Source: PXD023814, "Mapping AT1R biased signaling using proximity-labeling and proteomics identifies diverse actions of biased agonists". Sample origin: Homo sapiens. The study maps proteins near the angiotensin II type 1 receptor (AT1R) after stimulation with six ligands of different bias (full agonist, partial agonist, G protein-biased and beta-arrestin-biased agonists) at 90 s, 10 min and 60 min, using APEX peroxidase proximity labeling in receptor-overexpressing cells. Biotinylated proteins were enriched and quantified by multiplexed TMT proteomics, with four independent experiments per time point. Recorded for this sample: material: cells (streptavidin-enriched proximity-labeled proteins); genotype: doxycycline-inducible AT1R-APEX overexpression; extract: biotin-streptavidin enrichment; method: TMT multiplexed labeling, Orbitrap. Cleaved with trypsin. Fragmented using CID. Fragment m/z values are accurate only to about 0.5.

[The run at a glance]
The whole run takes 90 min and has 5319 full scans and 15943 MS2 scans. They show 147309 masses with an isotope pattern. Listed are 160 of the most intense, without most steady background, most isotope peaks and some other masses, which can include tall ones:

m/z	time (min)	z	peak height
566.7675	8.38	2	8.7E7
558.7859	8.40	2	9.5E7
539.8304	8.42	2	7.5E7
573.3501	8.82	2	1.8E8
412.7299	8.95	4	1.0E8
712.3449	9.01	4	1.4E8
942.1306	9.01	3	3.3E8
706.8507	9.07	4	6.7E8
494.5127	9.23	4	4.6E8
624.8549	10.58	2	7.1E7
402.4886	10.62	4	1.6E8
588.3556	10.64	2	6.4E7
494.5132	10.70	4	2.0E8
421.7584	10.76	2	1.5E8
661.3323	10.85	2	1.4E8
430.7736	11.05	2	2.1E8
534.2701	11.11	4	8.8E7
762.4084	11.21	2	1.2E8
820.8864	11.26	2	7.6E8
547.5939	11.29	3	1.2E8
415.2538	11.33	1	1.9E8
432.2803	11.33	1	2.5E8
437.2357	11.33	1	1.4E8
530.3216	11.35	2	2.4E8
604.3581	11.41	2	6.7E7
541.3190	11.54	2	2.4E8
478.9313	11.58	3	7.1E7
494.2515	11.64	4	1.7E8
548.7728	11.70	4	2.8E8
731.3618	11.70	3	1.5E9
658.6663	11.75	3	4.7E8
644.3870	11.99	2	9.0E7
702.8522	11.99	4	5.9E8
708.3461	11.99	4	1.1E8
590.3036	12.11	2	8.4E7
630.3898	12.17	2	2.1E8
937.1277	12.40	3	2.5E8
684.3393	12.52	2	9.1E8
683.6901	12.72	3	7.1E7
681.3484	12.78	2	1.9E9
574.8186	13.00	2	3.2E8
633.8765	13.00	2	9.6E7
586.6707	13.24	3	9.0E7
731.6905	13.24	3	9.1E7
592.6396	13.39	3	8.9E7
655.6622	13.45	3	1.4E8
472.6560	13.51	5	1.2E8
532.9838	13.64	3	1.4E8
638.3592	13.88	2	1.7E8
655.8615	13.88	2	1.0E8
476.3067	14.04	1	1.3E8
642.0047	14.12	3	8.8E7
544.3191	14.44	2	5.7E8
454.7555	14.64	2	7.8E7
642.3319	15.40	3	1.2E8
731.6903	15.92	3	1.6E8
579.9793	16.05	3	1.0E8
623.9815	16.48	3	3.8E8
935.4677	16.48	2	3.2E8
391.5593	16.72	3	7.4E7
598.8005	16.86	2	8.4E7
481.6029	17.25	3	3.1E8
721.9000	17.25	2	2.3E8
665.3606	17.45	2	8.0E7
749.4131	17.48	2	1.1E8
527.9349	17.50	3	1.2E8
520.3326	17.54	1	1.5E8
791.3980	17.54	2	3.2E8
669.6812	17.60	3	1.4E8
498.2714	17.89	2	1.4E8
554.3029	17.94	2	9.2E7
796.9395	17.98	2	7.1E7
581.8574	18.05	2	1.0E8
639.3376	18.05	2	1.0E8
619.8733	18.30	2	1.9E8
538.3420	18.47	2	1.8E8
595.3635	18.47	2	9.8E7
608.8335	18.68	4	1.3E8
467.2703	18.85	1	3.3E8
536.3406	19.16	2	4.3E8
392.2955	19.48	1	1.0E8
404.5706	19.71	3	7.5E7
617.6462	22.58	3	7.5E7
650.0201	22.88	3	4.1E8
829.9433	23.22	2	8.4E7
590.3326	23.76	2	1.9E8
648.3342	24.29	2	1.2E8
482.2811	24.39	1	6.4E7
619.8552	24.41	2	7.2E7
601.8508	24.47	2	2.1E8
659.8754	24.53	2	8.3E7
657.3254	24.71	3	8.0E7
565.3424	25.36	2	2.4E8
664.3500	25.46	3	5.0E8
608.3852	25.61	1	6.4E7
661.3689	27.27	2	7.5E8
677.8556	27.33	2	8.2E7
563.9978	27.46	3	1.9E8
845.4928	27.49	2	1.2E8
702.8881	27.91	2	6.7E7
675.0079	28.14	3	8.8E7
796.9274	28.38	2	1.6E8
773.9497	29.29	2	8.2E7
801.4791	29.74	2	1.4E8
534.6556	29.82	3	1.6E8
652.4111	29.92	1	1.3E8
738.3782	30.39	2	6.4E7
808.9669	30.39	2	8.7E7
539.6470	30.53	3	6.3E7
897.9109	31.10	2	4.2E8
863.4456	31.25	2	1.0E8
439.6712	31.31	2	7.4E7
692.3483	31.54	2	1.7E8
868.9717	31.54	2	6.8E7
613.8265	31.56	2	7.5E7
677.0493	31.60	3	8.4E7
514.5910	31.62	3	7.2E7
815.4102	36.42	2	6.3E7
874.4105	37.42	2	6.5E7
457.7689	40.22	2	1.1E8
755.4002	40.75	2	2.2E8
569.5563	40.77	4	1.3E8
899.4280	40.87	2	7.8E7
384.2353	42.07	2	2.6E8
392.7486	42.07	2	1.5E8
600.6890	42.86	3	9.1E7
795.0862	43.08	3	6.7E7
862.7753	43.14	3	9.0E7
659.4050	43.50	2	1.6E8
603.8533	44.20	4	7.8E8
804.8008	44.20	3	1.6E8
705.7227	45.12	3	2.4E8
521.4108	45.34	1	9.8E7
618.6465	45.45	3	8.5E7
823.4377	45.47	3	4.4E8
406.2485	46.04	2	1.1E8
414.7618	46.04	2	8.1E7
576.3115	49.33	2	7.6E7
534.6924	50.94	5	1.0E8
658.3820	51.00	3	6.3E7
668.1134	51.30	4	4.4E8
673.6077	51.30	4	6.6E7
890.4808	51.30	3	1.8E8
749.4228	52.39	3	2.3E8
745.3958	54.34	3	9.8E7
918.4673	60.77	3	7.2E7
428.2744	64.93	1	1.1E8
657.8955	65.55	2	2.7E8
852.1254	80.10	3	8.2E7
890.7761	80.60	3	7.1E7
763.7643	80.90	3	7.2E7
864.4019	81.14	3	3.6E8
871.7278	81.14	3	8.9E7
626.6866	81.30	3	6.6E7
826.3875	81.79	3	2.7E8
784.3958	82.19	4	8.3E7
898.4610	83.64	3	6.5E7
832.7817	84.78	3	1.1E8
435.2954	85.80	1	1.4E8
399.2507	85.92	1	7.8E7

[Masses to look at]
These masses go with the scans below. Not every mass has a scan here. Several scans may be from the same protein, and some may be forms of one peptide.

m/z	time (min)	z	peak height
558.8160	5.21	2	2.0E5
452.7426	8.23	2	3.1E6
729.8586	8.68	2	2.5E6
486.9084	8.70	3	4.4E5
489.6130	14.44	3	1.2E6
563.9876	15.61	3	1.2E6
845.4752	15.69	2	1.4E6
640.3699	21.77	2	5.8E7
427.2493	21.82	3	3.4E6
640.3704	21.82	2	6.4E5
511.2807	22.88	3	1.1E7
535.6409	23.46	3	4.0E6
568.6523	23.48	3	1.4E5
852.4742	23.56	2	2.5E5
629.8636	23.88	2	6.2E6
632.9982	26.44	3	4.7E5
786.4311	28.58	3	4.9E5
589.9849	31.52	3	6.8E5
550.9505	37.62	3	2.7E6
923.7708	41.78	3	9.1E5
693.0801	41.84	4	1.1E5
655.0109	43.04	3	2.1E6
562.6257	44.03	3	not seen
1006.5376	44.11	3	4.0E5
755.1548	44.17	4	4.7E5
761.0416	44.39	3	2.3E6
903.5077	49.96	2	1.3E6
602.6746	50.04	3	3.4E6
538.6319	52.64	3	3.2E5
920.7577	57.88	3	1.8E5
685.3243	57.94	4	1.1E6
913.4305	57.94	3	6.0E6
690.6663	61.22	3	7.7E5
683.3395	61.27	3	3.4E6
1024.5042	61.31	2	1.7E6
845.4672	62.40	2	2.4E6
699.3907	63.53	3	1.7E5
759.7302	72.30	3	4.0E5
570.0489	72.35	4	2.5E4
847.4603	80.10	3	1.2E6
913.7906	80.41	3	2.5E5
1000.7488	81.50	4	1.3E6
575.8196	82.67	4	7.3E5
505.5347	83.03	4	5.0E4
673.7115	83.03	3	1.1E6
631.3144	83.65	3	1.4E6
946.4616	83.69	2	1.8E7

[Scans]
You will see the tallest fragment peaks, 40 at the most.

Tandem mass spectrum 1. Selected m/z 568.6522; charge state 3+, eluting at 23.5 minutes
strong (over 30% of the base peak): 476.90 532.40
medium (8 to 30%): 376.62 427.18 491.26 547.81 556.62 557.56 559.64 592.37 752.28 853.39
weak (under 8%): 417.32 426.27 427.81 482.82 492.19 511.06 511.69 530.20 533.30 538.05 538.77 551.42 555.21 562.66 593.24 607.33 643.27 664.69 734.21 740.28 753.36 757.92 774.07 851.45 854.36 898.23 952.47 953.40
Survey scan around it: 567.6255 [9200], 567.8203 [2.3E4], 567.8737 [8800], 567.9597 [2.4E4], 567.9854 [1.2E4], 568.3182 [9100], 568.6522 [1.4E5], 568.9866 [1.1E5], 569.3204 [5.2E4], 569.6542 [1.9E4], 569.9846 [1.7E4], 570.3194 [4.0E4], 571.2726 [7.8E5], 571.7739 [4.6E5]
Hits:
1. (tmt)-EPVGQIVC(cam)TDK(tmt), probability 99%
Peaks accounted for: 376.62 -> y4++, 426.27 -> y5++, 427.18 -> b6++, 476.90 -> b7++, 482.82 -> y6++, 491.26 -> y2, 492.19 -> y2 iso1, 547.81 -> b8-H2O++, 555.21 -> b3, 556.62 -> b8++, 592.37 -> y3, 593.24 -> y3 iso1, 607.33 -> b9++, 734.21 -> y4-H2O, 740.28 -> b5, 752.28 -> y4, 753.36 -> y4 iso1, 851.45 -> y5, 853.39 -> b6, 854.36 -> b6 iso1, 952.47 -> b7, 953.40 -> b7 iso1

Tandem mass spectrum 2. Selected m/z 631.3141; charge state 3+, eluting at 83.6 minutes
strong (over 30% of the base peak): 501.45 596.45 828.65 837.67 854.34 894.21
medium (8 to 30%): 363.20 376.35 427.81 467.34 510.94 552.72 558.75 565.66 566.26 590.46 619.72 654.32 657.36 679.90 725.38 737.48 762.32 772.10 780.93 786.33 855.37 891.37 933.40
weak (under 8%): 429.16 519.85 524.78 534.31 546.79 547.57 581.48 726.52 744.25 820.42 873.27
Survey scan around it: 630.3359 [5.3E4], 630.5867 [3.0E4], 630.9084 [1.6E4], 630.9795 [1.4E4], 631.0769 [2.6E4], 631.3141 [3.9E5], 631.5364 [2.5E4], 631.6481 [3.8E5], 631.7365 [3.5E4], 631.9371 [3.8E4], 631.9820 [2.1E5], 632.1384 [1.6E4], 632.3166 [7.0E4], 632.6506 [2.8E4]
Hits:
1. (tmt)-GFGYAEFEDLDSLLS, probability 90%
Peaks accounted for: 427.81 -> b6++, 501.45 -> b7++, 534.31 -> y5, 565.66 -> b8++, 654.32 -> b4, 679.90 -> b10++, 725.38 -> b5, 726.52 -> b5 iso1, 737.48 -> b11++, 744.25 -> y7-H2O, 762.32 -> y7, 780.93 -> b12++, 828.65 -> b13-H2O++, 837.67 -> b13++, 854.34 -> b6, 855.37 -> b6 iso1, 873.27 -> y8-H2O, 891.37 -> y8, 894.21 -> b14++

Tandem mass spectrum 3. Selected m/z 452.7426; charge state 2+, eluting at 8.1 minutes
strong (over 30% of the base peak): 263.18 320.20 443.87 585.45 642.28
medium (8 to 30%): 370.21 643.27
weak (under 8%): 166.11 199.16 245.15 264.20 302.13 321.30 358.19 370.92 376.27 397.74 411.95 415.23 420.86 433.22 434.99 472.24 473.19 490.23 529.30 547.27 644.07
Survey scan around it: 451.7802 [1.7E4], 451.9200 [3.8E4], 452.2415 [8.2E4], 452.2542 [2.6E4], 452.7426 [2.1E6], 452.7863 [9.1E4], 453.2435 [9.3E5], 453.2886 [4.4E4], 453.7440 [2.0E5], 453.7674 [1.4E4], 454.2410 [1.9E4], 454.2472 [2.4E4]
Hits:
1. (tmt)-QGGLGPM(ox), probability 99%
Peaks accounted for: 166.11 -> y1, 263.18 -> y2, 320.20 -> y3, 358.19 -> b1, 433.22 -> y4, 443.87 -> precursor-H2O++, 472.24 -> b3, 473.19 -> b3 iso1, 547.27 -> y6, 585.45 -> b4, 642.28 -> b5, 643.27 -> b5 iso1

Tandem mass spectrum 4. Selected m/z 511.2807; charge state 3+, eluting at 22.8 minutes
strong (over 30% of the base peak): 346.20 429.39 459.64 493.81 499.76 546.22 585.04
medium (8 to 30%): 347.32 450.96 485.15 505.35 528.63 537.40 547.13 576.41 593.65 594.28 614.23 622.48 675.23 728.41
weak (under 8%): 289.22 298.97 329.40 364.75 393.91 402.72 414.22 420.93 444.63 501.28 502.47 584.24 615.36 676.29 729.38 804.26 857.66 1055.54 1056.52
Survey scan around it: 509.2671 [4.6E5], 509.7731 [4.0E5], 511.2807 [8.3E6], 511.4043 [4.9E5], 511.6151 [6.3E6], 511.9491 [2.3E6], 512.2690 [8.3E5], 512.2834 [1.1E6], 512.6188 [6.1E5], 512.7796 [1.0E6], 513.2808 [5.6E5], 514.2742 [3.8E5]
Hits:
1. (tmt)-ALSLNEESLGNR, probability 99%
Peaks accounted for: 289.22 -> y2, 346.20 -> y3, 402.72 -> y7++, 414.22 -> b2, 429.39 -> b6++, 450.96 -> y8-H2O++, 459.64 -> y8++, 485.15 -> b7-H2O++ or b7-NH3++, 493.81 -> b7++, 501.28 -> b3, 505.35 -> precursor-H2O+++, 537.40 -> b8++, 546.22 -> y5, 547.13 -> y5 iso1, 585.04 -> b9-H2O++, 594.28 -> b9++, 614.23 -> b4, 615.36 -> b4 iso1, 622.48 -> b10++, 675.23 -> y6, 676.29 -> y6 iso1, 728.41 -> b5, 729.38 -> b5 iso1, 804.26 -> y7, 857.66 -> b6, 1055.54 -> b8-H2O

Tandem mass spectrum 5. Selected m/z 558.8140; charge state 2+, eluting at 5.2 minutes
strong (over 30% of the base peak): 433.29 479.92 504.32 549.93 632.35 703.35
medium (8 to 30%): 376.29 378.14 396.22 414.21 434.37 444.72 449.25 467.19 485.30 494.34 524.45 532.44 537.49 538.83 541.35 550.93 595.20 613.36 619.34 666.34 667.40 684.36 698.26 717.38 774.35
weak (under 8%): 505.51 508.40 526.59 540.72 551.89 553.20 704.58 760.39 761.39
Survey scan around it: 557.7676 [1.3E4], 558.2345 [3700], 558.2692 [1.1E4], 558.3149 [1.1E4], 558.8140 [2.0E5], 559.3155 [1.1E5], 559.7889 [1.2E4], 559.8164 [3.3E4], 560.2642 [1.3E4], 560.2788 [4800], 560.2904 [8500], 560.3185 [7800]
Hits:
1. TGPSAAQAGK(tmt), probability 99%
Peaks accounted for: 376.29 -> y1, 396.22 -> b5-H2O, 414.21 -> b5, 433.29 -> y2, 434.37 -> y2 iso1, 467.19 -> b6-H2O, 479.92 -> y8++, 485.30 -> b6, 504.32 -> y3, 505.51 -> y3 iso1, 508.40 -> y9++, 549.93 -> precursor-H2O++, 595.20 -> b7-H2O, 613.36 -> b7, 632.35 -> y4, 666.34 -> b8-H2O, 667.40 -> b8-H2O iso1, 684.36 -> b8, 703.35 -> y5, 774.35 -> y6

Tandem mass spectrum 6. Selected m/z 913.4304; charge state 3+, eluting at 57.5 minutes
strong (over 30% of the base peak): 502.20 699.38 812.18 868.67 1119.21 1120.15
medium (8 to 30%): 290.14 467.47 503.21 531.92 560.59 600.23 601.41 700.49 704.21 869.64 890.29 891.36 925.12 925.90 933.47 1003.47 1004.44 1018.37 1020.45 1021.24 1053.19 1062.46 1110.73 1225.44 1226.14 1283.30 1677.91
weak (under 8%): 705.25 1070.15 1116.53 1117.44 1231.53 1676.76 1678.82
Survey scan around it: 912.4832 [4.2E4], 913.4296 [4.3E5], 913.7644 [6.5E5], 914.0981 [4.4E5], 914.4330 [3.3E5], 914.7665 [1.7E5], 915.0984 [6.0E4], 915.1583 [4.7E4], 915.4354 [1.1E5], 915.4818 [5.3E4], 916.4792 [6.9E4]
Hits:
1. (tmt)-LQEVPHEGPMC(cam)DLLWSDPDDR, probability 99%
Peaks accounted for: 290.14 -> y2, 467.47 -> b6++, 502.20 -> y4, 503.21 -> y4 iso1, 531.92 -> b7++, 560.59 -> b8++, 600.23 -> b3 or y5-NH3, 699.38 -> b4, 700.49 -> b4 iso1, 704.21 -> y6, 705.25 -> y6 iso1, 812.18 -> b12++, 868.67 -> b13++, 890.29 -> y7, 891.36 -> y7 iso1, 925.12 -> b14++, 933.47 -> b6, 1003.47 -> y8, 1018.37 -> b15++, 1020.45 -> y17++, 1062.46 -> b7, 1070.15 -> y18++, 1116.53 -> y9, 1119.21 -> b17++, 1225.44 -> b19++, 1231.53 -> y10, 1676.76 -> y14

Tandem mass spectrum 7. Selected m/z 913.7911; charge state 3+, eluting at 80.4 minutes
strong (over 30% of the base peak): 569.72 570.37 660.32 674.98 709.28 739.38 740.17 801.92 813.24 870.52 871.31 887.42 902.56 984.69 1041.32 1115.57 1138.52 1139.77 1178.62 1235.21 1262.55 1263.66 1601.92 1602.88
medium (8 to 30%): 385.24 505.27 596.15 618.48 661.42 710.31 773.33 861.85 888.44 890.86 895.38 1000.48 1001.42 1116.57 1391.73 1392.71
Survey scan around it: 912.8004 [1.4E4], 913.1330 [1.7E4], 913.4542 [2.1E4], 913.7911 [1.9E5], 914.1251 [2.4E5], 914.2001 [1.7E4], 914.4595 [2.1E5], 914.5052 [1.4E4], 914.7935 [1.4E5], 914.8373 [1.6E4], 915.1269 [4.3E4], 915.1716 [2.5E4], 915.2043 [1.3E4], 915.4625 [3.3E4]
Hits:
1. (tmt)-NDHIWNEPLEFDINIC(cam)DLPR, probability 90%
Peaks accounted for: 385.24 -> y3, 505.27 -> b6++, 569.72 -> b7++, 596.15 -> b3, 618.48 -> b8++, 660.32 -> y5, 661.42 -> y5 iso1, 674.98 -> b9++, 709.28 -> b4, 710.31 -> b4 iso1, 739.38 -> b10++, 773.33 -> y6, 813.24 -> b11++, 861.85 -> b12-NH3++ or b12-H2O++, 870.52 -> b12++, 887.42 -> y7, 888.44 -> y7 iso1, 895.38 -> b5, 1000.48 -> y8, 1115.57 -> y9, 1116.57 -> y9 iso1, 1138.52 -> b7, 1262.55 -> y10, 1391.73 -> y11, 1601.92 -> y13, 1602.88 -> y13 iso1

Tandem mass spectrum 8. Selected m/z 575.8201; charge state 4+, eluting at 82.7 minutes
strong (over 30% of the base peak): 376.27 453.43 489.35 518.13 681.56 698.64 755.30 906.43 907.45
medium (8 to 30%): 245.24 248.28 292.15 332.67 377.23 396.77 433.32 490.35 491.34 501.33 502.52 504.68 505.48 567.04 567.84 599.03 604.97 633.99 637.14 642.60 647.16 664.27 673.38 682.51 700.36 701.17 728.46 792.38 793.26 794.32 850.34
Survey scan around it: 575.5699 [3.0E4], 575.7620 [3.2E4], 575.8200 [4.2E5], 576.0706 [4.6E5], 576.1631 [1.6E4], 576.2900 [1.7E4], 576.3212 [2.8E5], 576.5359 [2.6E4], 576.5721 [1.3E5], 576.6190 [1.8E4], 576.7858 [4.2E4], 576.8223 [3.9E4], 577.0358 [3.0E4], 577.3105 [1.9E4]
Hits:
1. (tmt)-SAIYQLEEEYENLLK(tmt), probability 90%
Peaks accounted for: 245.24 -> y2++, 376.27 -> y1, 377.23 -> y1 iso1, 453.43 -> b6++, 489.35 -> y2, 490.35 -> y2 iso1, 501.33 -> b3, 502.52 -> b3 iso1, 518.13 -> b7++, 633.99 -> y8++, 647.16 -> b9++, 664.27 -> b4, 698.64 -> y9++, 728.46 -> b10++, 755.30 -> y10++, 792.38 -> b5, 850.34 -> b12++, 906.43 -> b13++

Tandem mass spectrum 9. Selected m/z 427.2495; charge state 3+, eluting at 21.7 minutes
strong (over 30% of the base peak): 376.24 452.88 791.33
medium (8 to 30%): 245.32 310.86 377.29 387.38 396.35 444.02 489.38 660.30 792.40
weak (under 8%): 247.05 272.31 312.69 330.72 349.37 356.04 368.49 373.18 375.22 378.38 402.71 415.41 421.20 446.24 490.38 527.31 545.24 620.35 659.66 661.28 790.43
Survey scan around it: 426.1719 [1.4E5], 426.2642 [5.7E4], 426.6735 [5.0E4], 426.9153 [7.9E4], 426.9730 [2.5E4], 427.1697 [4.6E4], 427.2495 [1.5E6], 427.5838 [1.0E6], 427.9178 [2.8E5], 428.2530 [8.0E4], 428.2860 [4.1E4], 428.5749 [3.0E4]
Hits:
1. (tmt)-M(ox)EDGLIK(tmt), probability 90%
2. (tmt)-SEVDMLK(tmt), probability 5%
Fragments explained for the first candidate: 245.32 -> y2++, 376.24 -> y1, 387.38 -> b5-H2O++, 396.35 -> b5++, 444.02 -> b6-H2O++ or y6-NH3++, 489.38 -> y2, 490.38 -> y2 iso1, 660.30 -> b4-H2O, 661.28 -> b4-H2O iso1, 791.33 -> b5, 792.40 -> b5 iso1

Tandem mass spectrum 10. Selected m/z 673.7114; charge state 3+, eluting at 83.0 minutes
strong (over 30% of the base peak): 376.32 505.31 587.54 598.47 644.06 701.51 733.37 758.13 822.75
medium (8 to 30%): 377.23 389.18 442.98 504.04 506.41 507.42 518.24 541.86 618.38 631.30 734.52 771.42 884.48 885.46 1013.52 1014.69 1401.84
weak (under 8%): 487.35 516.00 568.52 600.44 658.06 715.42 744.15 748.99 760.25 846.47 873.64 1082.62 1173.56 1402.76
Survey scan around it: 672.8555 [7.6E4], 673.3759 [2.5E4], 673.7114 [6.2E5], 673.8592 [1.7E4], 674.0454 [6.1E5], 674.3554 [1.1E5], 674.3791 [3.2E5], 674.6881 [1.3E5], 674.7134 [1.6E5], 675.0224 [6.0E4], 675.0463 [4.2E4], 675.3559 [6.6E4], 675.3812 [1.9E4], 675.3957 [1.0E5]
Hits:
1. (tmt)-AVEELLEC(cam)LDLEK(tmt), probability 90%
Peaks accounted for: 376.32 -> y1, 377.23 -> y1 iso1, 442.98 -> b6++, 487.35 -> y2-H2O, 504.04 -> y6++, 505.31 -> y2, 506.41 -> y2 iso1, 507.42 -> b7++, 568.52 -> y7++, 587.54 -> b8++, 600.44 -> y3-H2O, 618.38 -> y3, 644.06 -> b9++, 701.51 -> b10++, 715.42 -> y4-H2O, 733.37 -> y4, 734.52 -> y4 iso1, 748.99 -> b11-H2O++, 758.13 -> b11++, 771.42 -> b5, 822.75 -> b12++, 846.47 -> y5, 884.48 -> b6, 885.46 -> b6 iso1, 1013.52 -> b7, 1014.69 -> b7 iso1, 1173.56 -> b8, 1401.84 -> b10, 1402.76 -> b10 iso1

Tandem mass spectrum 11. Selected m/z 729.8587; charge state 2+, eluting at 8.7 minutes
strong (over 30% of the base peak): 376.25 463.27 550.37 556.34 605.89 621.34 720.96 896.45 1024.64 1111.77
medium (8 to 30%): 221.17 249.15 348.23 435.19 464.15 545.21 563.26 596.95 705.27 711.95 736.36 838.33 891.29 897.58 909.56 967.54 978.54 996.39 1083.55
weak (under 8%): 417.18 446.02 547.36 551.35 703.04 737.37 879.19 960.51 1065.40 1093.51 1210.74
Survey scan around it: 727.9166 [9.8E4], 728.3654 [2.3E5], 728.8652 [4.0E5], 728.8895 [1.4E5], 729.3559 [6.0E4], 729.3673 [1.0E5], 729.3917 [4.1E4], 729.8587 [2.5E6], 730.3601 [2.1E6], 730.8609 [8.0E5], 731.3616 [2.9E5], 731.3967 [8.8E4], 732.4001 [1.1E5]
Hits:
1. TFVSGAC(cam)DASSK(tmt), probability 99%
Peaks accounted for: 221.17 -> a2, 249.15 -> b2, 348.23 -> b3, 376.25 -> y1, 417.18 -> b4-H2O, 435.19 -> b4, 463.27 -> y2, 464.15 -> y2 iso1, 545.21 -> b6-H2O, 547.36 -> y9-H2O++, 550.37 -> y3, 551.35 -> y3 iso1, 556.34 -> y9++, 563.26 -> b6, 596.95 -> y10-H2O++, 605.89 -> y10++, 621.34 -> y4, 705.27 -> b7-H2O, 720.96 -> precursor-H2O++, 736.36 -> y5, 737.37 -> y5 iso1, 838.33 -> b8, 891.29 -> b9-H2O, 896.45 -> y6, 897.58 -> y6 iso1, 909.56 -> b9, 967.54 -> y7, 978.54 -> b10-H2O, 996.39 -> b10, 1024.64 -> y8, 1065.40 -> b11-H2O, 1083.55 -> b11, 1093.51 -> y9-H2O, 1111.77 -> y9, 1210.74 -> y10

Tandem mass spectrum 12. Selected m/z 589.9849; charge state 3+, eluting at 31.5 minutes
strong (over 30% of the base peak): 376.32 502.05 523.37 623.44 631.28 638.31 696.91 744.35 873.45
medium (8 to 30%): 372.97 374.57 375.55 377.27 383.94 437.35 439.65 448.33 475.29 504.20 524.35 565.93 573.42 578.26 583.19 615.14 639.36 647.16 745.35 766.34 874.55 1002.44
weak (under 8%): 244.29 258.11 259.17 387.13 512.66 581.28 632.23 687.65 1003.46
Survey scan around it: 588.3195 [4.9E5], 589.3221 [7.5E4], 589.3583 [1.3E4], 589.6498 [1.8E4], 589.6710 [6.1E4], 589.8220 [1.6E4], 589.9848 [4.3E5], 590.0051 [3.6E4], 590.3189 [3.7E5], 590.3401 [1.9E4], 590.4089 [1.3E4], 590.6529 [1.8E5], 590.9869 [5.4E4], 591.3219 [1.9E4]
Hits:
1. (tmt)-C(cam)QILEEQDFK(tmt), probability 99%
Peaks accounted for: 376.32 -> y1, 377.27 -> y1 iso1, 383.94 -> y4++, 437.35 -> b5++, 439.65 -> y5-NH3++ or y5-H2O++, 448.33 -> y5++, 502.05 -> b6++, 504.20 -> y6-NH3++ or y6-H2O++, 512.66 -> y6++, 523.37 -> y2, 524.35 -> y2 iso1, 565.93 -> b7++, 623.44 -> b8++, 631.28 -> b3, 632.23 -> b3 iso1, 638.31 -> y3, 639.36 -> y3 iso1, 687.65 -> b9-H2O++, 696.91 -> b9++, 744.35 -> b4, 745.35 -> b4 iso1, 766.34 -> y4, 873.45 -> b5, 874.55 -> b5 iso1, 1002.44 -> b6, 1003.46 -> b6 iso1

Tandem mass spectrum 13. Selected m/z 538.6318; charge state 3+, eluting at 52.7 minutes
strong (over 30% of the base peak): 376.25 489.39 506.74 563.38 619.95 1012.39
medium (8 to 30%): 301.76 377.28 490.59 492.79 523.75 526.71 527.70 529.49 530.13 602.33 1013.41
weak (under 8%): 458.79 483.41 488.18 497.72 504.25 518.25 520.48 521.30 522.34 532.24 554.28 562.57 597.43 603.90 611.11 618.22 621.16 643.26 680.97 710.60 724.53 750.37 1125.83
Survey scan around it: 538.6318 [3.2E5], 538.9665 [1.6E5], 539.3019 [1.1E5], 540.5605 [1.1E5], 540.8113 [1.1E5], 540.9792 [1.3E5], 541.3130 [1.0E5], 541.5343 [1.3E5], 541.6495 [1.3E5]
Hits:
1. (tmt)-QM(ox)MDFINLK(tmt), probability 35%
Peaks accounted for: 376.25 -> y1 or b4++, 488.18 -> b2-NH3, 489.39 -> y2, 490.59 -> y2 iso1, 506.74 -> b6++, 554.28 -> b7-H2O++, 563.38 -> b7++, 618.22 -> b3-H2O, 619.95 -> b8++

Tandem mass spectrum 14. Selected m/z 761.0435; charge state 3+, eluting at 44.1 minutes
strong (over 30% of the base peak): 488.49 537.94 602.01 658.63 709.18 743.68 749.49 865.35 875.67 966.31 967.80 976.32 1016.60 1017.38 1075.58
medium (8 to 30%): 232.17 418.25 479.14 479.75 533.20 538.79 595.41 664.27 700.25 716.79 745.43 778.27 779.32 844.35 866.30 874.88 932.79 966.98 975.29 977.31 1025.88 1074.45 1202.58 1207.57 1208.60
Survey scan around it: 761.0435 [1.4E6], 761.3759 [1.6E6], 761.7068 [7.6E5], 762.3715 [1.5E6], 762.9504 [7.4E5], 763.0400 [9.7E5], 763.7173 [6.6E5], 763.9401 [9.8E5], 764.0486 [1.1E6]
Hits:
1. (tmt)-AC(cam)NDATLVQITSNMDSVGR, probability 99%
Peaks accounted for: 232.17 -> y2, 418.25 -> y4, 533.20 -> y5, 537.94 -> b8++, 595.41 -> y11-H2O++, 602.01 -> b9++, 658.63 -> b10++, 664.27 -> y6, 709.18 -> b11++, 778.27 -> y7, 779.32 -> y7 iso1, 844.35 -> b6-H2O, 865.35 -> y8, 866.30 -> y8 iso1, 874.88 -> b14++, 932.79 -> b15++, 966.31 -> y9, 966.98 -> b16-H2O++, 975.29 -> b7, 976.32 -> b16++, 1016.60 -> b17-H2O++, 1025.88 -> b17++, 1074.45 -> b8, 1202.58 -> b9, 1207.57 -> y11

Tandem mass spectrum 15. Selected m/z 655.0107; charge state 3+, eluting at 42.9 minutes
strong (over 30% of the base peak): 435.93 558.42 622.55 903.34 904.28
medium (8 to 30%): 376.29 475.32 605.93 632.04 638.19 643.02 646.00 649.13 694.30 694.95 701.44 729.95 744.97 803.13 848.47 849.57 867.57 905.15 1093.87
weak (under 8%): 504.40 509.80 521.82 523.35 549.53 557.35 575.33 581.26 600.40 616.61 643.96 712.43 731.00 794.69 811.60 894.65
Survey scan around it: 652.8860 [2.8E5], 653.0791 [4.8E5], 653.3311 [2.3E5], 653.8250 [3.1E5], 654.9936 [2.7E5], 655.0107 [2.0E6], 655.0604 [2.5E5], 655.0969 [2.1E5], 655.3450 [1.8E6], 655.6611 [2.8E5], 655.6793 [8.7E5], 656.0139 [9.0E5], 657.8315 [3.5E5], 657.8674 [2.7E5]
Hits:
1. (tmt)-EYQISAGDFPEVK(tmt) and a sodium ion in place of a proton (+21.982 Da), position not fixed by the fragments, probability 90%
Peaks accounted for: 376.29 -> y1, 475.32 -> y2, 504.40 -> b2-H2O, 521.82 -> y7++, 557.35 -> y8++, 558.42 -> b8++, 622.55 -> a3 or b9-H2O++, 632.04 -> b9++, 701.44 -> y4, 712.43 -> y11-H2O++, 744.97 -> b11++, 803.13 -> y12++, 848.47 -> y5, 849.57 -> y5 iso1

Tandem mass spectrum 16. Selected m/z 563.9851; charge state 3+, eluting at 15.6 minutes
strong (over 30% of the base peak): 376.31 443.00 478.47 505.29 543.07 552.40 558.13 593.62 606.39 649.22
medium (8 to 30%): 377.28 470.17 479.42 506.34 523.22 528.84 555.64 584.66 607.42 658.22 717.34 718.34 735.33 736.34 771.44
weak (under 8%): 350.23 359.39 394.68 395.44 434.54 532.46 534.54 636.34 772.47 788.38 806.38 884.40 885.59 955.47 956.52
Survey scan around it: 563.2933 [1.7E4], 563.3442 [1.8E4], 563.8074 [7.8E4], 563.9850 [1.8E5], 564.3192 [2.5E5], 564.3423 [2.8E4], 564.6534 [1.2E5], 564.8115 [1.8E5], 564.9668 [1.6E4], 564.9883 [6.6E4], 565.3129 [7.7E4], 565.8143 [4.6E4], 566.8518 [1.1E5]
Hits:
1. (tmt)-TASAPNLAETEK(tmt), probability 99%
Peaks accounted for: 376.31 -> y1, 377.28 -> y1 iso1, 443.00 -> b7++, 478.47 -> b8++, 505.29 -> y2, 506.34 -> y2 iso1, 543.07 -> b9++, 558.13 -> precursor-H2O+++, 593.62 -> b10++, 606.39 -> y3, 607.42 -> y3 iso1, 658.22 -> b11++, 717.34 -> y4-H2O, 718.34 -> y4-H2O iso1, 735.33 -> y4, 736.34 -> y4 iso1, 771.44 -> b6, 772.47 -> b6 iso1, 788.38 -> y5-H2O, 806.38 -> y5, 884.40 -> b7, 955.47 -> b8

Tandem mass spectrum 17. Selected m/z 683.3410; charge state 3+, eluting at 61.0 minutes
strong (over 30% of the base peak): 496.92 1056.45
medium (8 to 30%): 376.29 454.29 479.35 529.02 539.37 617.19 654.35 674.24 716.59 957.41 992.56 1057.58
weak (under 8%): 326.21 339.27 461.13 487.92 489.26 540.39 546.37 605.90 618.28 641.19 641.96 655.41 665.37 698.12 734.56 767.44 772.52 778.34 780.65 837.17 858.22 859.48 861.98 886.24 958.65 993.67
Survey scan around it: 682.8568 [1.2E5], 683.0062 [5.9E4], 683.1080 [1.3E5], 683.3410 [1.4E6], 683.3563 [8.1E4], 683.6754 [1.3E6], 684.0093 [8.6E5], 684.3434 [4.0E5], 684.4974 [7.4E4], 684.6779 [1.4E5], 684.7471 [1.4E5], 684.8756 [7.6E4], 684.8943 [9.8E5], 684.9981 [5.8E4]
Hits:
1. (tmt)-GPGPGGPGGAGVARGGAGGGPSGD, probability 90%
Peaks accounted for: 489.26 -> y6, 617.19 -> y8, 618.28 -> y8 iso1, 674.24 -> y9, 716.59 -> b16++, 780.65 -> b18++, 886.24 -> b21++

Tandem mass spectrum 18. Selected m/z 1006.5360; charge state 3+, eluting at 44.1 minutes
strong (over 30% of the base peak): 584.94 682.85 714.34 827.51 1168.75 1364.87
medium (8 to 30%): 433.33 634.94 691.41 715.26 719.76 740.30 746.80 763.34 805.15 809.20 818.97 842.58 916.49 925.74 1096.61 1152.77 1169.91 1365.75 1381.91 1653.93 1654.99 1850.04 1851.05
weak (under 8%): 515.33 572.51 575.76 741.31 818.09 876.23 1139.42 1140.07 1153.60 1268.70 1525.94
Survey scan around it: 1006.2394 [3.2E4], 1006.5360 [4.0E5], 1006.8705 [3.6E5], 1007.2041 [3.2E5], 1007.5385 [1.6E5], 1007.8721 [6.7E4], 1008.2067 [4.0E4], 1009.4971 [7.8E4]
Hits:
1. (tmt)-GDLGPASPSQELGSQPVPGGDGAPALGK(tmt), probability 99%
Peaks accounted for: 433.33 -> y2, 515.33 -> b3, 572.51 -> b4, 584.94 -> y11++, 682.85 -> y13++, 691.41 -> b12++, 746.80 -> y14++, 763.34 -> b14++, 827.51 -> b7 or b15++, 842.58 -> y7, 916.49 -> b17-H2O++, 925.74 -> b17++, 1140.07 -> y22++, 1152.77 -> b23++, 1168.75 -> y11, 1169.91 -> y11 iso1, 1268.70 -> b11, 1364.87 -> y13, 1365.75 -> y13 iso1, 1381.91 -> b12, 1525.94 -> b14, 1653.93 -> b15, 1654.99 -> b15 iso1, 1850.04 -> b17, 1851.05 -> b17 iso1

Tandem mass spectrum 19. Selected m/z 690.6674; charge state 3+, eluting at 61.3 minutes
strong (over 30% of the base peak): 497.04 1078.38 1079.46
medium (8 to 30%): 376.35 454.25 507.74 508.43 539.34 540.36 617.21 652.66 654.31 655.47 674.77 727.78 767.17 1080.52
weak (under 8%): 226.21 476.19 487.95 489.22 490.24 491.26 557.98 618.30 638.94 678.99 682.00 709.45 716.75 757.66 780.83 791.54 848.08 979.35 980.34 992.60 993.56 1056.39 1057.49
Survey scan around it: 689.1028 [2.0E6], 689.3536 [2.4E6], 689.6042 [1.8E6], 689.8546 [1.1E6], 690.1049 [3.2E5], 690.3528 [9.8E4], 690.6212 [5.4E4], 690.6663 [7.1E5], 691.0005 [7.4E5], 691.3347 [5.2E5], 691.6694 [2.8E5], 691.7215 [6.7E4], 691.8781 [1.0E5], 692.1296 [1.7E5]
Hits:
1. (tmt)-GPGPGGPGGAGVARGGAGGGPSGD and a sodium ion in place of a proton (+21.982 Da), position not fixed by the fragments, probability 35%
Peaks accounted for: 454.25 -> y5, 678.99 -> b15-H2O++, 716.75 -> b16++, 767.17 -> y20++

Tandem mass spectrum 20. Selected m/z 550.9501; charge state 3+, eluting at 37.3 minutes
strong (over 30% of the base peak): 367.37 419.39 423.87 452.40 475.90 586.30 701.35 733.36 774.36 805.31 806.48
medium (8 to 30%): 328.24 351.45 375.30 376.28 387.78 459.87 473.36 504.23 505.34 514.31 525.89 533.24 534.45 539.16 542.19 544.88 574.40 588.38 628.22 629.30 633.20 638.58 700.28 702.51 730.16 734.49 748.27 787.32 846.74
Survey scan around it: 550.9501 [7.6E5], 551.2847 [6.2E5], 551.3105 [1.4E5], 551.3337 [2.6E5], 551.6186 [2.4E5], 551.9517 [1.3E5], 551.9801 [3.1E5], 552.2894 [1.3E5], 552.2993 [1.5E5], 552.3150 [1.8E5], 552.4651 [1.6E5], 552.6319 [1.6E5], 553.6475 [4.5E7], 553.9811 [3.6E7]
Hits:
1. (tmt)-PMQFLGDEETVR, probability 99%
Peaks accounted for: 452.40 -> b6++, 459.87 -> y8++, 504.23 -> y4, 533.24 -> y9++, 544.88 -> precursor-H2O+++, 574.40 -> b8++, 586.30 -> b3, 633.20 -> y5, 733.36 -> b4, 734.49 -> b4 iso1, 748.27 -> y6, 787.32 -> y7-H2O, 805.31 -> y7, 806.48 -> y7 iso1

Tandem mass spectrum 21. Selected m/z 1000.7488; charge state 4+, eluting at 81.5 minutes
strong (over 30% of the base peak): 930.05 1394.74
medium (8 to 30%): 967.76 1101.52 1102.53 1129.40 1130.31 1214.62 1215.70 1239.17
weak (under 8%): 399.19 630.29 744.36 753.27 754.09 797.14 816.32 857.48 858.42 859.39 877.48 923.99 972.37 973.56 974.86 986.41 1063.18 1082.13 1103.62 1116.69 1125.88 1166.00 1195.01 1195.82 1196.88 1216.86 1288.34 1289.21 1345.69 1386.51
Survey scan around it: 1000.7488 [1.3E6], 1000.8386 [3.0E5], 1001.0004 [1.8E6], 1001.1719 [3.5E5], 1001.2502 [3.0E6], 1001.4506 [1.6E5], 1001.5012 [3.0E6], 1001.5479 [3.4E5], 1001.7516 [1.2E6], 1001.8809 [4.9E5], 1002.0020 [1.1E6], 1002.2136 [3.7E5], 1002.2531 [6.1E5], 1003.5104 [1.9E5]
Hits:
1. (tmt)-GIDDNLDEIPDGEMPQVDHLVFVVHGIGPVC(cam)DLR, probability 90%
Peaks accounted for: 630.29 -> b4, 744.36 -> b5, 816.32 -> y7, 857.48 -> b6, 972.37 -> b7, 986.41 -> y9, 1101.52 -> b8, 1102.53 -> b8 iso1, 1129.40 -> y20++, 1214.62 -> b9, 1215.70 -> b9 iso1

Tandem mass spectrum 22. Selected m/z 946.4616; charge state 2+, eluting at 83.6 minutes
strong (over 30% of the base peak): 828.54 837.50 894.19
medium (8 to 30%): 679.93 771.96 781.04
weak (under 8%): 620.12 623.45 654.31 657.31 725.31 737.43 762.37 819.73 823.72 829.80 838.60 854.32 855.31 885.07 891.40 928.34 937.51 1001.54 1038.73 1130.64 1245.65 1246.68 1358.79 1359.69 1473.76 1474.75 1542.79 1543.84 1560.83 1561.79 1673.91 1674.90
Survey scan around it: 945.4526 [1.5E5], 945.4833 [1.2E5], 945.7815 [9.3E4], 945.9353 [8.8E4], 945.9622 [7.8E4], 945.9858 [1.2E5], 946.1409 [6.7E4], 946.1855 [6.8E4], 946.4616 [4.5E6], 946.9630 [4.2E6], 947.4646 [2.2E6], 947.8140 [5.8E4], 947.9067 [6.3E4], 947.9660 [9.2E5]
Hits:
1. (tmt)-GFGYAEFEDLDSLLS, probability 90%
Peaks accounted for: 854.32 -> b6, 855.31 -> b6 iso1, 937.51 -> precursor-H2O++, 1001.54 -> b7, 1130.64 -> b8, 1245.65 -> b9, 1246.68 -> b9 iso1, 1358.79 -> b10, 1359.69 -> b10 iso1, 1473.76 -> b11, 1474.75 -> b11 iso1, 1542.79 -> b12-H2O, 1543.84 -> b12-H2O iso1, 1560.83 -> b12, 1561.79 -> b12 iso1, 1673.91 -> b13, 1674.90 -> b13 iso1

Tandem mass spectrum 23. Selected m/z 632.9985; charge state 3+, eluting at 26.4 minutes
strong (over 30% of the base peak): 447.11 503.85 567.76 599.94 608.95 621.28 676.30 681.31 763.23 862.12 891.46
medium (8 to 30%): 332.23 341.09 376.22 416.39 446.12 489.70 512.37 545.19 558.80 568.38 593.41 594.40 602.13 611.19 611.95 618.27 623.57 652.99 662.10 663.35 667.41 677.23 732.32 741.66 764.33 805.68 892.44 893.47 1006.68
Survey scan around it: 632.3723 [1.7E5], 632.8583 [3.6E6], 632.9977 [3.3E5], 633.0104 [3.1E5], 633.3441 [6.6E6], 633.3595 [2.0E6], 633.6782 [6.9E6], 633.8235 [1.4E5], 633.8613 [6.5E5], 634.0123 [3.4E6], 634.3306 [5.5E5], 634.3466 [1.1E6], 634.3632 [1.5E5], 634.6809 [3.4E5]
Hits:
1. (tmt)-HGGLSPDLQSMEQIR, probability 99%
Peaks accounted for: 341.09 -> b5++, 416.39 -> y3, 446.12 -> y7++, 447.11 -> b7++, 503.85 -> b8++, 545.19 -> y4, 558.80 -> b9-H2O++, 567.76 -> b9++, 594.40 -> b4, 608.95 -> y10++, 611.19 -> b10++, 663.35 -> b5-H2O, 676.30 -> y5, 677.23 -> y5 iso1, 681.31 -> b5, 732.32 -> b12-H2O++, 741.66 -> b12++, 763.23 -> y6, 764.33 -> y6 iso1, 805.68 -> b13++, 862.12 -> b14++, 891.46 -> y7, 892.44 -> y7 iso1, 1006.68 -> b8

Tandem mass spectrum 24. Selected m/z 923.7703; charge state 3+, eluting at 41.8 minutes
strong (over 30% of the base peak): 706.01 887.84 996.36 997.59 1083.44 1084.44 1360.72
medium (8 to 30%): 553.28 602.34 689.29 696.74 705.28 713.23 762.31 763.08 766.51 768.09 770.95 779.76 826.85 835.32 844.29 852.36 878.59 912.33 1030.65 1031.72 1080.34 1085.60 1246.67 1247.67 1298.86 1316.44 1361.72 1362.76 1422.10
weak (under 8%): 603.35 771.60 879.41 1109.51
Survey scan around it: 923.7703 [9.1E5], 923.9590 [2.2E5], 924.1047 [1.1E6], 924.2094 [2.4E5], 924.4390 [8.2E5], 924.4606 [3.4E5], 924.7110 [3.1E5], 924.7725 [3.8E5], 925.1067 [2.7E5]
Hits:
1. (tmt)-LELTNETSENPTQSPWC(cam)SQYR, probability 90%
Peaks accounted for: 553.28 -> y4, 705.28 -> y11++, 713.23 -> y5, 762.31 -> y12++, 770.95 -> b12-H2O++, 779.76 -> b12++, 826.85 -> y13++, 844.29 -> b13++, 878.59 -> b14-H2O++, 887.84 -> b14++, 996.36 -> y7, 1030.65 -> b7, 1083.44 -> y8, 1084.44 -> y8 iso1, 1109.51 -> b17++, 1246.67 -> b9, 1247.67 -> b9 iso1, 1360.72 -> b10, 1361.72 -> b10 iso1

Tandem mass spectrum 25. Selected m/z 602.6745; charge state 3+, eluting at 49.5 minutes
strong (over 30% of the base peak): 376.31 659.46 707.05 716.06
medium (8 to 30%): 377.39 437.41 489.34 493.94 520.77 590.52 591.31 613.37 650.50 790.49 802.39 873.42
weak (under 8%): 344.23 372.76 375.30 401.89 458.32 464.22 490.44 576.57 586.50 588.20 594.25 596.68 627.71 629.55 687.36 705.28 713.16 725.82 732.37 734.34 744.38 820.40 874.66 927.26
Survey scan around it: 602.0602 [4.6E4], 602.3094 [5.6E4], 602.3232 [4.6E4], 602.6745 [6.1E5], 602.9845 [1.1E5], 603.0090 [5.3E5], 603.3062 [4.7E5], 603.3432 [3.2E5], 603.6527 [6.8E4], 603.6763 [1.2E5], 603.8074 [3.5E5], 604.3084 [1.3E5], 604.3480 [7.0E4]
Hits:
1. (tmt)-QAAIMELDDTLK(tmt), probability 99%
Peaks accounted for: 376.31 -> y1, 377.39 -> y1 iso1, 437.41 -> b6++, 489.34 -> y2, 490.44 -> y2 iso1, 493.94 -> b7++, 590.52 -> y3, 613.37 -> b4, 650.50 -> b10-H2O++, 659.46 -> b10++, 687.36 -> y4-H2O, 707.05 -> b11-H2O++, 716.06 -> b11++, 744.38 -> b5, 802.39 -> y5-H2O, 820.40 -> y5, 873.42 -> b6

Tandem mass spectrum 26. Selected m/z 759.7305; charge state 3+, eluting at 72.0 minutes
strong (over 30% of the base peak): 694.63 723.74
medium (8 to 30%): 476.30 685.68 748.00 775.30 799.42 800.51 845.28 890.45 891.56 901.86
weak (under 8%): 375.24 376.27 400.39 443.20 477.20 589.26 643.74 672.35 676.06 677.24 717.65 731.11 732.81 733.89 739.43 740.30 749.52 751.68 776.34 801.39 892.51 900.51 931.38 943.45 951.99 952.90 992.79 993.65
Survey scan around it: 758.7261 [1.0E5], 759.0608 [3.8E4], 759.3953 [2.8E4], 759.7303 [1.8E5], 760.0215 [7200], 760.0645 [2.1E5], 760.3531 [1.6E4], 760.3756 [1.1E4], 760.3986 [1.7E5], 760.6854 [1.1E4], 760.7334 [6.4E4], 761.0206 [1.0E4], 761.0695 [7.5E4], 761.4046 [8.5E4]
Hits:
1. (tmt)-DLAFVDPDDC(cam)TPLLTVTR, probability 90%
Peaks accounted for: 375.24 -> y3, 476.30 -> y4, 477.20 -> y4 iso1, 589.26 -> y5, 694.63 -> y12++, 775.30 -> b5, 776.34 -> b5 iso1, 799.42 -> y7, 800.51 -> y7 iso1, 845.28 -> b13++, 890.45 -> b6, 891.56 -> b6 iso1, 900.51 -> y8, 951.99 -> b15++

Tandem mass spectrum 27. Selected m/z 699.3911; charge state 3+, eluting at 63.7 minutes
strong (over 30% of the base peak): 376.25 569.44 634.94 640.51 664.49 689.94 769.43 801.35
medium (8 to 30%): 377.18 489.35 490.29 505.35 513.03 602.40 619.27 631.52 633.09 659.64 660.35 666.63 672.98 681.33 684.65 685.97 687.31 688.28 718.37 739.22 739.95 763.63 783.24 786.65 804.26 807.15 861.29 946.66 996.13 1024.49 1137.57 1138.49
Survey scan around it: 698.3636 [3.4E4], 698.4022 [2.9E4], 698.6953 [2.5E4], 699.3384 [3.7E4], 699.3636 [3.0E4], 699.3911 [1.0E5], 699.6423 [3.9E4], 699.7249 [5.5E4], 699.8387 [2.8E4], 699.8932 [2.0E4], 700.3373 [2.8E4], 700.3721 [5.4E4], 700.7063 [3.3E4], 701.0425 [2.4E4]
Hits:
1. (tmt)-LTLDESYDLVVENK(tmt), probability 90%
Peaks accounted for: 376.25 -> y1, 377.18 -> y1 iso1, 490.29 -> y2, 619.27 -> y3, 631.52 -> b9-H2O++, 640.51 -> b9++, 689.94 -> b10++, 718.37 -> y4, 739.22 -> b11++, 801.35 -> b5

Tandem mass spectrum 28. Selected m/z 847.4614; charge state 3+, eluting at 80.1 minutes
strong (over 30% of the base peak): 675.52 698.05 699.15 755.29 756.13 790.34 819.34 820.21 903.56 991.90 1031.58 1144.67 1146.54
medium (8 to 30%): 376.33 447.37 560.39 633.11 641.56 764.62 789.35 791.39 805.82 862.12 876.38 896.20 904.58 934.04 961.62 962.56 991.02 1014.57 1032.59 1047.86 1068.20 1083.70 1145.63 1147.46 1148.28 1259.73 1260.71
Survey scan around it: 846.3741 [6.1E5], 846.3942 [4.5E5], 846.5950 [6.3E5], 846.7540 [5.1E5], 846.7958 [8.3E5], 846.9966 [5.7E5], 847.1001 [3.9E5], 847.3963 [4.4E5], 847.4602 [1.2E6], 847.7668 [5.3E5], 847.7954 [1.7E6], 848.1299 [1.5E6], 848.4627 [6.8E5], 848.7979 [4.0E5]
Hits:
1. (tmt)-AMEVEIEDLHLQIDDIAK(tmt), probability 99%
Peaks accounted for: 376.33 -> y1, 447.37 -> y2, 560.39 -> y3, 641.56 -> y9++, 675.52 -> y4, 698.05 -> y10++, 699.15 -> b10++, 755.29 -> b11++ or y11++, 789.35 -> b5, 790.34 -> y5, 791.39 -> y5 iso1, 819.34 -> b12++, 876.38 -> y13++ or b13++, 903.56 -> y6, 904.58 -> y6 iso1, 991.02 -> b15++ or y15++, 1014.57 -> y7-NH3, 1031.58 -> y7, 1032.59 -> y7 iso1, 1047.86 -> b16++, 1144.67 -> y8, 1145.63 -> y8 iso1, 1146.54 -> b8, 1147.46 -> b8 iso1, 1259.73 -> b9

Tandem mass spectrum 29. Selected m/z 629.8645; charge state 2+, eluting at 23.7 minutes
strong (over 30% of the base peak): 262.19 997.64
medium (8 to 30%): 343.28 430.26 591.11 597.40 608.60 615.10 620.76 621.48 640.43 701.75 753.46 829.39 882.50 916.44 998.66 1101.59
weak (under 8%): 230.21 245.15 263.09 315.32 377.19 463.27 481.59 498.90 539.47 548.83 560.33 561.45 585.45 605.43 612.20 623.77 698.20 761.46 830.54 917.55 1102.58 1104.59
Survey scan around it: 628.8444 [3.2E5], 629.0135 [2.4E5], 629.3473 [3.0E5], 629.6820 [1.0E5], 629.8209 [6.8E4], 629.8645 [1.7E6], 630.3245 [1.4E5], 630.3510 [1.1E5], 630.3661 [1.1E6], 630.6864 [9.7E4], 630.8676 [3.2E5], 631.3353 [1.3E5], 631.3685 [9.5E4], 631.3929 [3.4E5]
Hits:
1. (tmt)-LSPIIEDSR, probability 99%
Peaks accounted for: 245.15 -> y2-NH3, 262.19 -> y2, 315.32 -> a1, 343.28 -> b1, 377.19 -> y3, 430.26 -> b2, 620.76 -> precursor-H2O++, 640.43 -> b4, 753.46 -> b5, 829.39 -> y7, 830.54 -> y7 iso1, 882.50 -> b6, 916.44 -> y8, 917.55 -> y8 iso1, 997.64 -> b7, 998.66 -> b7 iso1

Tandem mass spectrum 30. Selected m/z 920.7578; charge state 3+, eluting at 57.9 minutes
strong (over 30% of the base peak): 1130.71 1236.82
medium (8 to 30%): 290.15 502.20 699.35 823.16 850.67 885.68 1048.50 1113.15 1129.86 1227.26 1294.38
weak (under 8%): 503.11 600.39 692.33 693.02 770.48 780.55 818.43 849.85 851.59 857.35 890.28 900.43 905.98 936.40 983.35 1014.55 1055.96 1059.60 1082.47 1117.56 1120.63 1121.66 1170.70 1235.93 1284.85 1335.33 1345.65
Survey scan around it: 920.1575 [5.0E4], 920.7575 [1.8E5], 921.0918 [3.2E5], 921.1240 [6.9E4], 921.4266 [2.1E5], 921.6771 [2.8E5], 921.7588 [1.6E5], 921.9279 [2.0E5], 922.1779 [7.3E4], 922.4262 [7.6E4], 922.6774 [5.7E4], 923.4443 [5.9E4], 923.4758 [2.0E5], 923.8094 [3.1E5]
Hits:
1. (tmt)-LQEVPHEGPMC(cam)DLLWSDPDDR, carrying a sodium ion in place of a proton (+21.982 Da) at an undetermined site, probability 40%
Peaks accounted for: 290.15 -> y2, 502.20 -> y4, 503.11 -> y4 iso1, 600.39 -> b3, 699.35 -> b4, 823.16 -> b12++, 849.85 -> y14++, 890.28 -> y7, 1129.86 -> b17++, 1227.26 -> b19-H2O++, 1235.93 -> b19++

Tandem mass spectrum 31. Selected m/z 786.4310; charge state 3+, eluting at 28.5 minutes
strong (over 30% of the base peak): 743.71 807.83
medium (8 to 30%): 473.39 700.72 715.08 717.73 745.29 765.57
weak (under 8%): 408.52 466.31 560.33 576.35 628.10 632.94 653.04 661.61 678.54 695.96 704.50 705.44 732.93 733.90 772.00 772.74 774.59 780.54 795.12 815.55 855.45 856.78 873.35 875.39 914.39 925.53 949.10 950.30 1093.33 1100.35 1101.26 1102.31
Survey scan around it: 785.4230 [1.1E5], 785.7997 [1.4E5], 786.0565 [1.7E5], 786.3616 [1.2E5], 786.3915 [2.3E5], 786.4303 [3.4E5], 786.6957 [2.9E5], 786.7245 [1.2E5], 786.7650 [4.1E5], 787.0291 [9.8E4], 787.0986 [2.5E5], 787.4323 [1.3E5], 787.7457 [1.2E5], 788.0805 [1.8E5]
Hits:
1. (tmt)-SERPPTILMTEEPSSPK(tmt), probability 90%
Peaks accounted for: 473.39 -> y2, 560.33 -> y3, 628.10 -> b9++, 678.54 -> b10++, 807.83 -> b12++, 855.45 -> y6-H2O, 873.35 -> y6

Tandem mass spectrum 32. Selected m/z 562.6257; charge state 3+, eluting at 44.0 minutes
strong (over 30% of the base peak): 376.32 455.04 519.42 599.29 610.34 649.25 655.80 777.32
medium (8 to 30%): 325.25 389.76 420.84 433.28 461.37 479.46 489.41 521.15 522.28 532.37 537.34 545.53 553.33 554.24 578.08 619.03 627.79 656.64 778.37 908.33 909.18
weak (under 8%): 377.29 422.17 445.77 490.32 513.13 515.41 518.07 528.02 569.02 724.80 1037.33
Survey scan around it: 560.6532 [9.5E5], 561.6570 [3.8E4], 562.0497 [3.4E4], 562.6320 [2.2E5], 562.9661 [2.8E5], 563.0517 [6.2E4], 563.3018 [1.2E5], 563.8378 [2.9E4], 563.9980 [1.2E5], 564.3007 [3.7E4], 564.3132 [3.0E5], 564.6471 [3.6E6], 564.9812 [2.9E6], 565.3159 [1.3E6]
Hits:
1. (tmt)-DGFEVMEC(cam)IK(tmt), probability 99%
Peaks accounted for: 325.25 -> y3++, 376.32 -> y1, 377.29 -> y1 iso1, 445.77 -> b6-H2O++, 455.04 -> y5++ or b6++, 489.41 -> y2, 490.32 -> y2 iso1, 519.42 -> b7++, 521.15 -> a3, 599.29 -> b8++, 649.25 -> y3, 655.80 -> b9++, 777.32 -> b5, 908.33 -> b6, 909.18 -> b6 iso1, 1037.33 -> b7

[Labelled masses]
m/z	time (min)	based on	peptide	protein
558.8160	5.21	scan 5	TGPSAAQAGK(tmt)	TCOF1
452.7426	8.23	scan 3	(tmt)-QGGLGPM(ox)	PRDX1
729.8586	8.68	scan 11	TFVSGAC(cam)DASSK(tmt)	GNB4
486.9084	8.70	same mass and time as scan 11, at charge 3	TFVSGAC(cam)DASSK(tmt)	GNB4
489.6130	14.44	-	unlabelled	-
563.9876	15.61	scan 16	(tmt)-TASAPNLAETEK(tmt)	PPFIBP1
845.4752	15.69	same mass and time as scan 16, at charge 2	(tmt)-TASAPNLAETEK(tmt)	PPFIBP1
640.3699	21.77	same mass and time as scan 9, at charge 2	(tmt)-M(ox)EDGLIK(tmt)	DPYSL2 (or a close relative)
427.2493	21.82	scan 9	(tmt)-M(ox)EDGLIK(tmt)	DPYSL2 (or a close relative)
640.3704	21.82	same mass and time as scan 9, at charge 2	(tmt)-M(ox)EDGLIK(tmt)	DPYSL2 (or a close relative)
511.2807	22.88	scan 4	(tmt)-ALSLNEESLGNR	EIF4B
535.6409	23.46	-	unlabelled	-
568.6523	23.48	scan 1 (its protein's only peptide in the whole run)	(tmt)-EPVGQIVC(cam)TDK(tmt)	WDFY3 (rests on one peptide)
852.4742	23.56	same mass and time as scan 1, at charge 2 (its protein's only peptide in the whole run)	(tmt)-EPVGQIVC(cam)TDK(tmt)	WDFY3 (rests on one peptide)
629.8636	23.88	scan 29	(tmt)-LSPIIEDSR	BUB1B
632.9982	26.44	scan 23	(tmt)-HGGLSPDLQSMEQIR	PPP1CC (or a close relative)
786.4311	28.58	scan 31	(tmt)-SERPPTILMTEEPSSPK(tmt)	CARMIL1
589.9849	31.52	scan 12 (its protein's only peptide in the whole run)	(tmt)-C(cam)QILEEQDFK(tmt)	GLMN (rests on one peptide)
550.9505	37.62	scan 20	(tmt)-PMQFLGDEETVR	PGAM1 (or a close relative)
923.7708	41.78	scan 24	(tmt)-LELTNETSENPTQSPWC(cam)SQYR	BUB1B
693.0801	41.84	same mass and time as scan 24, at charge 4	(tmt)-LELTNETSENPTQSPWC(cam)SQYR	BUB1B
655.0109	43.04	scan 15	(tmt)-EYQISAGDFPEVK(tmt) with a sodium ion in place of a proton (+21.982 Da); the site is not settled	EHD4
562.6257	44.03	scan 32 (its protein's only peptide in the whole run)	(tmt)-DGFEVMEC(cam)IK(tmt)	WDR70 (rests on one peptide)
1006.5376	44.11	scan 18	(tmt)-GDLGPASPSQELGSQPVPGGDGAPALGK(tmt)	TPRN
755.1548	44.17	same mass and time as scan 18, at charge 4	(tmt)-GDLGPASPSQELGSQPVPGGDGAPALGK(tmt)	TPRN
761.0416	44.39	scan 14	(tmt)-AC(cam)NDATLVQITSNMDSVGR	GNB4
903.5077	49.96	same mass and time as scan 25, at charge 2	(tmt)-QAAIMELDDTLK(tmt)	PPP2CA (or a close relative)
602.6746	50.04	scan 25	(tmt)-QAAIMELDDTLK(tmt)	PPP2CA (or a close relative)
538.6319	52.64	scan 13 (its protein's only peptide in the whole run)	(tmt)-QM(ox)MDFINLK(tmt) (only a guess)	PLCB1, if the peptide is right (rests on one peptide)
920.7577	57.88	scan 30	(tmt)-LQEVPHEGPMC(cam)DLLWSDPDDR plus a sodium ion in place of a proton (+21.982 Da), site not determined (only a guess)	PPP2CA (or a close relative), if the peptide is right
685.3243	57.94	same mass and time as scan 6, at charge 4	(tmt)-LQEVPHEGPMC(cam)DLLWSDPDDR	PPP2CA (or a close relative)
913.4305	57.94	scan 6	(tmt)-LQEVPHEGPMC(cam)DLLWSDPDDR	PPP2CA (or a close relative)
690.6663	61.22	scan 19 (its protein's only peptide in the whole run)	(tmt)-GPGPGGPGGAGVARGGAGGGPSGD with a sodium ion in place of a proton (+21.982 Da) (unlocalised) (only a guess)	NRGN, if the peptide is right (rests on one peptide)
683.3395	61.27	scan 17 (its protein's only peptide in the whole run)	(tmt)-GPGPGGPGGAGVARGGAGGGPSGD	NRGN (rests on one peptide)
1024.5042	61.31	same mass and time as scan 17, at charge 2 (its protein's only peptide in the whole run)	(tmt)-GPGPGGPGGAGVARGGAGGGPSGD	NRGN (rests on one peptide)
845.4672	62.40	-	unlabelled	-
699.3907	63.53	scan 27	(tmt)-LTLDESYDLVVENK(tmt)	SEC23IP
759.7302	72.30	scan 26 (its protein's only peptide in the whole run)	(tmt)-DLAFVDPDDC(cam)TPLLTVTR	CNNM1 (rests on one peptide)
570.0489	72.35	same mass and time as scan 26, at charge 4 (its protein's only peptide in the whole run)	(tmt)-DLAFVDPDDC(cam)TPLLTVTR	CNNM1 (rests on one peptide)
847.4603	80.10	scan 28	(tmt)-AMEVEIEDLHLQIDDIAK(tmt)	MYO18A
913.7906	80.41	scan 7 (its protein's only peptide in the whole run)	(tmt)-NDHIWNEPLEFDINIC(cam)DLPR	PIK3CB (rests on one peptide)
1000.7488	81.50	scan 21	(tmt)-GIDDNLDEIPDGEMPQVDHLVFVVHGIGPVC(cam)DLR	SEC23IP
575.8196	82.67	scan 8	(tmt)-SAIYQLEEEYENLLK(tmt)	DSP
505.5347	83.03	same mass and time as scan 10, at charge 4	(tmt)-AVEELLEC(cam)LDLEK(tmt)	MYO18A
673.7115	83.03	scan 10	(tmt)-AVEELLEC(cam)LDLEK(tmt)	MYO18A
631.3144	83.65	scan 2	(tmt)-GFGYAEFEDLDSLLS	EIF4B
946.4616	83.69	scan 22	(tmt)-GFGYAEFEDLDSLLS	EIF4B

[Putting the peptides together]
- Scans 2, 4 and 22: 2 peptides of Eukaryotic translation initiation factor 4B (EIF4B, P23588). These scans cover residues 138-164 of its 611 residues.
- Scans 6 and 25: 2 peptides of Serine/threonine-protein phosphatase 2A catalytic subunit alpha isoform (PPP2CA, P67775). These scans cover residues 186-206 and 272-283 of its 309 residues. Each could also come from a close relative. Scan 30 may belong here too.
- Scans 10 and 28: 2 peptides of Unconventional myosin-XVIIIa (MYO18A, Q92614). These scans cover residues 1148-1160 and 1708-1725 of its 2054 residues.
- Scans 11 and 14: 2 peptides of Guanine nucleotide-binding protein subunit beta-4 (GNB4, Q9HAV0). These scans cover residues 24-42 and 198-209 of its 340 residues.
- Scans 21 and 27: 2 peptides of SEC23-interacting protein (SEC23IP, Q9Y6Y8). These scans cover residues 427-460 and 631-644 of its 1000 residues.
- Scans 24 and 29: 2 peptides of Mitotic checkpoint serine/threonine-protein kinase BUB1 beta (BUB1B, O60566). These scans cover residues 669-677 and 707-727 of its 1050 residues.